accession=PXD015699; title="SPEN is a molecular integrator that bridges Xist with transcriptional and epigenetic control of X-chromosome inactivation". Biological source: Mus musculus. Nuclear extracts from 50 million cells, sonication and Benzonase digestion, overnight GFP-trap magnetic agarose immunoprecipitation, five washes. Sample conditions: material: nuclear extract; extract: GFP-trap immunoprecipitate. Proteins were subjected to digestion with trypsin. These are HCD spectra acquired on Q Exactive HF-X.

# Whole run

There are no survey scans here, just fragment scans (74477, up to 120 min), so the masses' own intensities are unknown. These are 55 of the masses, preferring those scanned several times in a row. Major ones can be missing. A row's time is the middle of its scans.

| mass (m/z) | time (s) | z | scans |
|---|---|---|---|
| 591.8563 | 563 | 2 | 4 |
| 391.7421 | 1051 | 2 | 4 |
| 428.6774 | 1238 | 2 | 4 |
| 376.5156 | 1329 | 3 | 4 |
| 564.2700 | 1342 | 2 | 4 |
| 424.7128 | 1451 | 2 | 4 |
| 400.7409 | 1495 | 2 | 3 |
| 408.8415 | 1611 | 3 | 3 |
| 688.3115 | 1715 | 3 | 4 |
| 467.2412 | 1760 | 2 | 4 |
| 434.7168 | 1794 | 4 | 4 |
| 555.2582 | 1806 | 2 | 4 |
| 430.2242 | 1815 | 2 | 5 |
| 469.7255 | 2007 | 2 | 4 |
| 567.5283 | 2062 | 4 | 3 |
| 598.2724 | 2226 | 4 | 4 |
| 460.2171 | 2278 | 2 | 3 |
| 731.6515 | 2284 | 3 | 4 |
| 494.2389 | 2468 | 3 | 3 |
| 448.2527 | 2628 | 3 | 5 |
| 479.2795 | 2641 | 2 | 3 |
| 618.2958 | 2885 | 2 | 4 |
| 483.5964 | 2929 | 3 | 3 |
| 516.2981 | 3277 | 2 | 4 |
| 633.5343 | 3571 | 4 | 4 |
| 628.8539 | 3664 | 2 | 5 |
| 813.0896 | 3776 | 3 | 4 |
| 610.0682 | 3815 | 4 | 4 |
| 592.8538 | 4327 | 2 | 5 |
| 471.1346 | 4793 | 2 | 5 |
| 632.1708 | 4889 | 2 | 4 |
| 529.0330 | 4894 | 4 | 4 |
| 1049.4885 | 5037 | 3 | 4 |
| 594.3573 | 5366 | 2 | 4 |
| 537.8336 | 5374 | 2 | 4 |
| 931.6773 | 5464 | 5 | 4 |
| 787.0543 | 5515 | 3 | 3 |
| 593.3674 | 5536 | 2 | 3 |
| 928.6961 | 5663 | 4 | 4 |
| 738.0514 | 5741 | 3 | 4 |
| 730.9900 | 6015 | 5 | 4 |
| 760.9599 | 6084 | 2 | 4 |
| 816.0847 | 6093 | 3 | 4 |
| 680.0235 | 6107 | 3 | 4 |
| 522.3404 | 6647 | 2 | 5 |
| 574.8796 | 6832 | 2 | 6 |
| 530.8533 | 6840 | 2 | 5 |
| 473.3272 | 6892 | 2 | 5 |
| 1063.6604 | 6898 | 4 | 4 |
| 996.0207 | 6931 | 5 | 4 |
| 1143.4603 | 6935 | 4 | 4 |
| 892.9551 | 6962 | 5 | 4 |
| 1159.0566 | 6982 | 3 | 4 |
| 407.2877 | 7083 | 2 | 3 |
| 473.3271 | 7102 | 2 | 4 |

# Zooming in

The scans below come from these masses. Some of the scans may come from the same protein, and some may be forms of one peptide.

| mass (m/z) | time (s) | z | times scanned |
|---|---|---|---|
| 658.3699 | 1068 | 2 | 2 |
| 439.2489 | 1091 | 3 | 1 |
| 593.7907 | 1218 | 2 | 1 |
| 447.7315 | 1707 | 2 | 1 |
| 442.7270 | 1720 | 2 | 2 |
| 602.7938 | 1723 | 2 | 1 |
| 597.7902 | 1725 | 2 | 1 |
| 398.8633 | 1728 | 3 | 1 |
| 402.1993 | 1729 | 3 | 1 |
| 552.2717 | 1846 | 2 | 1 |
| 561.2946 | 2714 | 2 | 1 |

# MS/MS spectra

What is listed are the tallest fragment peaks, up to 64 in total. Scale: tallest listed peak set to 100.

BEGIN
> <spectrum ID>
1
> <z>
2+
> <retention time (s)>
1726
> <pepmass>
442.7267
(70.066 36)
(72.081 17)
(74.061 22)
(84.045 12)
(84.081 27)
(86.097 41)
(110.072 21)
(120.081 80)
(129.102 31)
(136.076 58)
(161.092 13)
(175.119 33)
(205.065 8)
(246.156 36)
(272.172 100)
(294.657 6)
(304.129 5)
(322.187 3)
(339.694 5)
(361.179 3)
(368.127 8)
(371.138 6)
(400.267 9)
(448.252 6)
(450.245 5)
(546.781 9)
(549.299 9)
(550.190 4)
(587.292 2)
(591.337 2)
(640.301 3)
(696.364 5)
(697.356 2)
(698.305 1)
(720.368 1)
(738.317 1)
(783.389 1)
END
Annotation:
  72.081 immonium V
  74.061 a1
  120.081 immonium F
  161.092 a2
  175.119 y1
  448.252 y4
  549.299 y5
  696.364 y6
  783.389 y7
Peptide call: TSFTSVSR
Reliability: 0.99
Alternative assignments: nothing close
Protein: Keratin, type II cytoskeletal 5 (KRT5, P13647, Homo sapiens) (or a close relative), a common contaminant

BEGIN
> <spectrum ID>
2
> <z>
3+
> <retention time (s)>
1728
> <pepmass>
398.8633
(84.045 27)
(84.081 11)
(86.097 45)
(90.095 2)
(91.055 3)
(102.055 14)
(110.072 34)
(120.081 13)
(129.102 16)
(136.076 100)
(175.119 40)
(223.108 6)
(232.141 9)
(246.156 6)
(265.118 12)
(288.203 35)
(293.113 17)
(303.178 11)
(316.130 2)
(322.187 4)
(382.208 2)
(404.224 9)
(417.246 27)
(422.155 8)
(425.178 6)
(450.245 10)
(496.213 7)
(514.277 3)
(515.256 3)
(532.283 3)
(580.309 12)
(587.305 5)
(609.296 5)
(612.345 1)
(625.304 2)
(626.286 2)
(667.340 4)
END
Annotation:
  84.045 immonium E-H2O
  86.097 immonium L/I
  102.055 immonium E
  136.076 immonium Y
  175.119 y1
  232.141 y2
  265.118 a2
  293.113 b2
  303.178 y3
  404.224 y4
  422.155 b3
  514.277 y5-H2O
  515.256 y5-NH3
  532.283 y5
Peptide call: YEELQQTAGR
Reliability: 0.99
Alternative assignments: nothing close
Protein: Keratin, type II cytoskeletal 5 (KRT5, P13647, Homo sapiens) (or a close relative), a common contaminant

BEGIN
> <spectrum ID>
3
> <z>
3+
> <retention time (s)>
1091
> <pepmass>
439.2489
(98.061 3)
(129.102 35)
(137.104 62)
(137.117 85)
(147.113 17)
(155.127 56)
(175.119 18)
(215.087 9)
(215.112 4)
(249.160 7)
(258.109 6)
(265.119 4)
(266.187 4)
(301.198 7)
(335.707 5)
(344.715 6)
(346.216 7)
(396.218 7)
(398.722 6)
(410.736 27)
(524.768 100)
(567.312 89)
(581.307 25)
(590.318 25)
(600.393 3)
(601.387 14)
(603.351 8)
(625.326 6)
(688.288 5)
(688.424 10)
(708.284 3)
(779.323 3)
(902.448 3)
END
Annotation:
  137.117 y1-H2O
  155.127 y1
  249.160 b2-NH3
  266.187 b2
  346.216 y5(2+)
  396.218 b6(2+)
  410.736 y6(2+)
  524.768 b8(2+)
  581.307 b9(2+)
  625.326 b5
  902.448 b7-H2O
Peptide call: VR[+10.0083]TEER[+10.0083]EQIK[+8.0142]
Reliability: 0.99
Alternative assignments: nothing close
Protein: Keratin, type II cytoskeletal 5 (KRT5, P13647, Homo sapiens) (or a close relative), a common contaminant

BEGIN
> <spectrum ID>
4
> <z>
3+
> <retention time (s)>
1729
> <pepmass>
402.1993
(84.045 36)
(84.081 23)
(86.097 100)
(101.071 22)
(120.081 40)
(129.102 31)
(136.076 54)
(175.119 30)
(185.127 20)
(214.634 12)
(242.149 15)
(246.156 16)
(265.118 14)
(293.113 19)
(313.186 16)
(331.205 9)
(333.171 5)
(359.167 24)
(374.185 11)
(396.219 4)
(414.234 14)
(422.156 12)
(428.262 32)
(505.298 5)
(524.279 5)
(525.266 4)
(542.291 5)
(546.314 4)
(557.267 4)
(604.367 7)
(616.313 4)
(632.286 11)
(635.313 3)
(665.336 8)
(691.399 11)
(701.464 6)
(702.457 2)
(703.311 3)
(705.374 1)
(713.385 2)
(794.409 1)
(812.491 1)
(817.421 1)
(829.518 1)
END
Compared with scan 2, the neutral mass is about 10.01 Da heavier. Shared peaks include that scan's b2 and b3. Shifted by that mass: that scan's y1 to 185.127, y2 to 242.149, y3 to 313.186, y4 to 414.234, y5 to 542.291.
Annotation:
  84.045 immonium E-H2O
  86.097 immonium L/I
  101.071 immonium Q
  136.076 immonium Y
  185.127 y1
  242.149 y2
  265.118 a2
  293.113 b2
  313.186 y3
  396.219 y4-H2O
  414.234 y4
  422.156 b3
  524.279 y5-H2O
  525.266 y5-NH3
  542.291 y5
Peptide call: YEELQQTAGR[+10.0083]
Reliability: 0.99
Alternative assignments: nothing close
Protein: Keratin, type II cytoskeletal 5 (KRT5, P13647, Homo sapiens) (or a close relative), a common contaminant

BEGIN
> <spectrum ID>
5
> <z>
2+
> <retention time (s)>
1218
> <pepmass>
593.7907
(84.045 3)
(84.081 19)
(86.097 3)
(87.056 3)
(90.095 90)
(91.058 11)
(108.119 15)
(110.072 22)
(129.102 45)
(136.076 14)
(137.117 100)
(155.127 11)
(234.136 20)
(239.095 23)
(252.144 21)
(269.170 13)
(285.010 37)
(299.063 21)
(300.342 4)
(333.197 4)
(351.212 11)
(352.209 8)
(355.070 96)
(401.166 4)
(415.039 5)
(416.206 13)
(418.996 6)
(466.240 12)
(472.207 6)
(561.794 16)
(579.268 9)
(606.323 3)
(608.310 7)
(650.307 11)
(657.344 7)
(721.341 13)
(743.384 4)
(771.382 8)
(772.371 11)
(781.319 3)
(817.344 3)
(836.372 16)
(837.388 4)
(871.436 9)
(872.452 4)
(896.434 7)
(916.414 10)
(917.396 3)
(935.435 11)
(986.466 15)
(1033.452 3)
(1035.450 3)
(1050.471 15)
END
Annotation:
  87.056 immonium N
  136.076 immonium Y
  137.117 y1-H2O
  155.127 y1
  234.136 b2-H2O
  252.144 b2
  269.170 y2
  333.197 b3-H2O
  351.212 b3
  352.209 y3-CH4SO
  401.166 internal DVDA
  416.206 y3
  466.240 b4
  561.794 precursor-CH4SO(2+)
  579.268 y4
  608.310 b6
  650.307 y5
  657.344 y6-CH4SO
  721.341 y6
  743.384 a7
  771.382 b7
  772.371 y7-CH4SO
  836.372 y7
  871.436 y8-CH4SO
  935.435 y8
  986.466 y9-CH4SO
  1033.452 y9-NH3
  1050.471 y9
Peptide call: K[+8.0142]DVDAAYM[+15.9949]NK[+8.0142]
Reliability: 0.99
Alternative assignments: nothing close
Protein: Keratin, type II cytoskeletal 5 (KRT5, P13647, Homo sapiens) (or a close relative), a common contaminant

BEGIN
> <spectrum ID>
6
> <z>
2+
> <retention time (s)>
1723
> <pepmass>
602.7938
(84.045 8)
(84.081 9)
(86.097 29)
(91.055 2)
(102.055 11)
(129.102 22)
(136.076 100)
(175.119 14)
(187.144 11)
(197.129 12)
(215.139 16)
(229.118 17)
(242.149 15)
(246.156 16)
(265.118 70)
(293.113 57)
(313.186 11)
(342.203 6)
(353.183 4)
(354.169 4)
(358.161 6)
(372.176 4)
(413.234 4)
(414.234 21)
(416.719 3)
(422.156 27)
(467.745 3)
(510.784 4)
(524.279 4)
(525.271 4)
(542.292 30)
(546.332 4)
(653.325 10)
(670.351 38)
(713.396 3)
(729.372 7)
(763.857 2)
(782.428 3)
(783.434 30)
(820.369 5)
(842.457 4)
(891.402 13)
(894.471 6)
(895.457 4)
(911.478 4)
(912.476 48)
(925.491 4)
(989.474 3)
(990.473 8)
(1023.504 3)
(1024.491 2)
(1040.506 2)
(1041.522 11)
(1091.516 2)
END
Same neutral mass as scan 4, in a different charge state and at about the same time. Shared peaks include that scan's b2, b3, y2, y3, y4 and y5.
Annotation:
  84.045 immonium E-H2O
  86.097 immonium L/I
  102.055 immonium E
  136.076 immonium Y
  242.149 y2
  265.118 a2
  293.113 b2
  313.186 y3
  354.169 internal EEL-H2O
  372.176 internal EEL
  414.234 y4
  422.156 b3
  524.279 y5-H2O
  525.271 y5-NH3
  542.292 y5
  653.325 y6-NH3
  670.351 y6
  783.434 y7
  894.471 y8-H2O
  895.457 y8-NH3
  912.476 y8
  1023.504 y9-H2O
  1024.491 y9-NH3
  1041.522 y9
Peptide call: YEELQQTAGR[+10.0083]
Reliability: 0.99
Alternative assignments: nothing close
Protein: Keratin, type II cytoskeletal 5 (KRT5, P13647, Homo sapiens) (or a close relative), a common contaminant

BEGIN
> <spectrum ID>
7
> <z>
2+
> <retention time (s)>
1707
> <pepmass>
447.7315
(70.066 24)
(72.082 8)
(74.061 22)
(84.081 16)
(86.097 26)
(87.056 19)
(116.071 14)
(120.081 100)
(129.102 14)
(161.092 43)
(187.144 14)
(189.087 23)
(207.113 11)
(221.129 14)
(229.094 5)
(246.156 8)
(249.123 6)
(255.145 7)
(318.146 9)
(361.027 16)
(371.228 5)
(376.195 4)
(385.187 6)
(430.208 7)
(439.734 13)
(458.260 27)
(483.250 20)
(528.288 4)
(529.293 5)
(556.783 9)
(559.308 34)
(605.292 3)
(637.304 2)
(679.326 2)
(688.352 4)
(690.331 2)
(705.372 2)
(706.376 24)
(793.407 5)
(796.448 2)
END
Compared with scan 1, this peptide measures about 10.01 Da heavier. Moved by the same mass: scan 1's y4 to 458.260, y5 to 559.308, y6 to 706.376, y7 to 793.407.
Annotation:
  72.082 immonium V
  74.061 a1
  120.081 immonium F
  161.092 a2
  189.087 b2
  221.129 internal FT-CO
  249.123 internal FT
  318.146 b3-H2O
  371.228 y3
  458.260 y4
  559.308 y5
  605.292 b6-H2O
  706.376 y6
  793.407 y7
Peptide call: TSFTSVSR[+10.0083]
Reliability: 0.99
Alternative assignments: nothing close
Protein: Keratin, type II cytoskeletal 5 (KRT5, P13647, Homo sapiens) (or a close relative), a common contaminant

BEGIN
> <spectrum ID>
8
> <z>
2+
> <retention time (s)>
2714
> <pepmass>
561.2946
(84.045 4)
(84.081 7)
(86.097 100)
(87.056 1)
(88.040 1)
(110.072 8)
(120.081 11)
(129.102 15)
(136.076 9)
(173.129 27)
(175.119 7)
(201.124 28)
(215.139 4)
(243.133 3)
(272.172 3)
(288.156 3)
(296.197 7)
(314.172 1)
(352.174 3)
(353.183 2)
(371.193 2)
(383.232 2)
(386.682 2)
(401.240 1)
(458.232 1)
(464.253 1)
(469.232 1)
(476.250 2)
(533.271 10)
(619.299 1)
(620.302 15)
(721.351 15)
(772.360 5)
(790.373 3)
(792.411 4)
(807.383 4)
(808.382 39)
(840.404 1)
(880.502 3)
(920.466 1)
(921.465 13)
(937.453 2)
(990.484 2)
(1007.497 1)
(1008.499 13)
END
Annotation:
  86.097 immonium L/I
  120.081 immonium F
  173.129 a2
  201.124 b2
  288.156 internal SIS
  296.197 b3-H2O
  352.174 y7-H2O(2+)
  383.232 b4-H2O
  401.240 b4
  476.250 y4
  533.271 y5
  620.302 y6
  721.351 y7
  790.373 y8-H2O
  808.382 y8
  921.465 y9
  990.484 y10-H2O
  1008.499 y10
Peptide call: ISISTSGGSFR[+10.0083]
Reliability: 0.99
Alternative assignments: nothing close
Protein: Keratin, type II cytoskeletal 5 (KRT5, P13647, Homo sapiens) (or a close relative), a common contaminant

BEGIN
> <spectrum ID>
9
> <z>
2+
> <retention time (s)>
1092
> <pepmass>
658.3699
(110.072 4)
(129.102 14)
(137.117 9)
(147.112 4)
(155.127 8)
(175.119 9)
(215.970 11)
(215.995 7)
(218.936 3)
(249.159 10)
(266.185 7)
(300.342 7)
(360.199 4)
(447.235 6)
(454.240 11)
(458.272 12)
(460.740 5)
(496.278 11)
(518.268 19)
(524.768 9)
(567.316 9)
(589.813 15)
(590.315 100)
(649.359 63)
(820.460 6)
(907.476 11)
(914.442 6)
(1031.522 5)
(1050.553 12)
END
Same neutral mass as scan 3, at another charge and at about the same time. Recurring here: that scan's b2, b8(2+) and y1.
Annotation:
  137.117 y1-H2O
  155.127 y1
  249.159 b2-NH3
  266.185 b2
  460.740 b7(2+)
  496.278 b4
  524.768 b8(2+)
  649.359 precursor-H2O(2+)
  820.460 y6
  1050.553 y8
Peptide call: VR[+10.0083]TEER[+10.0083]EQIK[+8.0142]
Reliability: 0.99
Alternative assignments: nothing close
Protein: Keratin, type II cytoskeletal 5 (KRT5, P13647, Homo sapiens) (or a close relative), a common contaminant

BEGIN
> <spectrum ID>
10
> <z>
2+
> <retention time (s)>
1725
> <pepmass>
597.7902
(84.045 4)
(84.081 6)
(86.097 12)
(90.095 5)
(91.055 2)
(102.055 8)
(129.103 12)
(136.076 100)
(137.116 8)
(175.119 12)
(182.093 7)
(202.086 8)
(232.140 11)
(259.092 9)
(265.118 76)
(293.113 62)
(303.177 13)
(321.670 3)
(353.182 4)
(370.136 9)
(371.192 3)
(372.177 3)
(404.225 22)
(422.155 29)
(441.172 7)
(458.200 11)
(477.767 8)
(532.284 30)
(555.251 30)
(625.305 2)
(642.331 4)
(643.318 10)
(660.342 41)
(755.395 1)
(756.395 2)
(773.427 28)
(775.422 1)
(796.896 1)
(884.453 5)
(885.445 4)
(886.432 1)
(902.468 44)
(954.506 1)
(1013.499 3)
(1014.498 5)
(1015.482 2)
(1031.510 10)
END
The same neutral mass as scan 2, in a different charge state and at about the same time. Recurring here: that scan's b2, b3, y1, y2, y3, y4 and y5.
Annotation:
  84.045 immonium E-H2O
  86.097 immonium L/I
  102.055 immonium E
  136.076 immonium Y
  175.119 y1
  232.140 y2
  259.092 internal EE
  265.118 a2
  293.113 b2
  303.177 y3
  321.670 y6-H2O(2+)
  353.182 internal ELQ-H2O
  371.192 internal ELQ
  372.177 internal EEL
  404.225 y4
  422.155 b3
  532.284 y5
  642.331 y6-H2O
  643.318 y6-NH3
  660.342 y6
  756.395 y7-NH3
  773.427 y7
  884.453 y8-H2O
  885.445 y8-NH3
  902.468 y8
  1013.499 y9-H2O
  1031.510 y9
Peptide call: YEELQQTAGR
Reliability: 0.99
Alternative assignments: nothing close
Protein: Keratin, type II cytoskeletal 5 (KRT5, P13647, Homo sapiens) (or a close relative), a common contaminant

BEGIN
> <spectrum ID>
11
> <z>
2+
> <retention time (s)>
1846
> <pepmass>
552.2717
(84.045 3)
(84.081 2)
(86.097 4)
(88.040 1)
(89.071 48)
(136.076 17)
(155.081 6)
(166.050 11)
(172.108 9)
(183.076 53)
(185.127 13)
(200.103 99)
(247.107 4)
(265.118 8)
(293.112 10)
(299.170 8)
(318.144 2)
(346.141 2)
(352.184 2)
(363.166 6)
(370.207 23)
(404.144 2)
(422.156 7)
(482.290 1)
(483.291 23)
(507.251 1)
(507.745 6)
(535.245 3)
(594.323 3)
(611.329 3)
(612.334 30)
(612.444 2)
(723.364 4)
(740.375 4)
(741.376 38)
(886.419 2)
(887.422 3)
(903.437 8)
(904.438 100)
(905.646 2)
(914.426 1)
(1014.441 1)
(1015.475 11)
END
Annotation:
  84.045 immonium E-H2O
  86.097 immonium L/I
  136.076 immonium Y
  172.108 a2
  183.076 b2-NH3
  185.127 y1
  200.103 b2
  265.118 internal YE-CO
  293.112 internal YE
  299.170 y2
  346.141 b3-NH3
  363.166 b3
  370.207 y3
  404.144 internal YEE-H2O
  422.156 internal YEE
  483.291 y4
  507.745 y8-H2O(2+)
  594.323 y5-H2O
  612.334 y5
  723.364 y6-H2O
  741.376 y6
  904.438 y7
  1015.475 y8-NH3
Peptide call: AQYEEIANR[+10.0083]
Reliability: 0.99
Alternative assignments: nothing close
Protein: Keratin, type II cytoskeletal 5 (KRT5, P13647, Homo sapiens) (or a close relative), a common contaminant

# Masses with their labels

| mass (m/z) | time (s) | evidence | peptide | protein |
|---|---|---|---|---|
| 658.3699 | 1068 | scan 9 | VR[+10.0083]TEER[+10.0083]EQIK[+8.0142] | KRT5 of Homo sapiens (or a close relative), a contaminant |
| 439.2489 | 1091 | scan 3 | VR[+10.0083]TEER[+10.0083]EQIK[+8.0142] | KRT5 of Homo sapiens (or a close relative), a contaminant |
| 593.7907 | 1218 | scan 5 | K[+8.0142]DVDAAYM[+15.9949]NK[+8.0142] | KRT5 of Homo sapiens (or a close relative), a contaminant |
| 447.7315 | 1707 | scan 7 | TSFTSVSR[+10.0083] | KRT5 of Homo sapiens (or a close relative), a contaminant |
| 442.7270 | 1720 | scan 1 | TSFTSVSR | KRT5 of Homo sapiens (or a close relative), a contaminant |
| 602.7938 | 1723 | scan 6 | YEELQQTAGR[+10.0083] | KRT5 of Homo sapiens (or a close relative), a contaminant |
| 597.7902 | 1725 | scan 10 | YEELQQTAGR | KRT5 of Homo sapiens (or a close relative), a contaminant |
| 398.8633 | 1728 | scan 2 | YEELQQTAGR | KRT5 of Homo sapiens (or a close relative), a contaminant |
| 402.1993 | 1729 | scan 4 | YEELQQTAGR[+10.0083] | KRT5 of Homo sapiens (or a close relative), a contaminant |
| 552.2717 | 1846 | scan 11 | AQYEEIANR[+10.0083] | KRT5 of Homo sapiens (or a close relative), a contaminant |
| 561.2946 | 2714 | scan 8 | ISISTSGGSFR[+10.0083] | KRT5 of Homo sapiens (or a close relative), a contaminant |

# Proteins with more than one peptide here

- Scans 1, 2, 3, 4, 5, 6, 7, 8, 9, 10 and 11: 6 peptides of Keratin, type II cytoskeletal 5 (KRT5, P13647, Homo sapiens), a common contaminant. These scans cover residues 30-37, 74-84, 164-173, 277-286, 344-352 and 365-374 of its 590 residues. 2 of the peptides could also come from a close relative.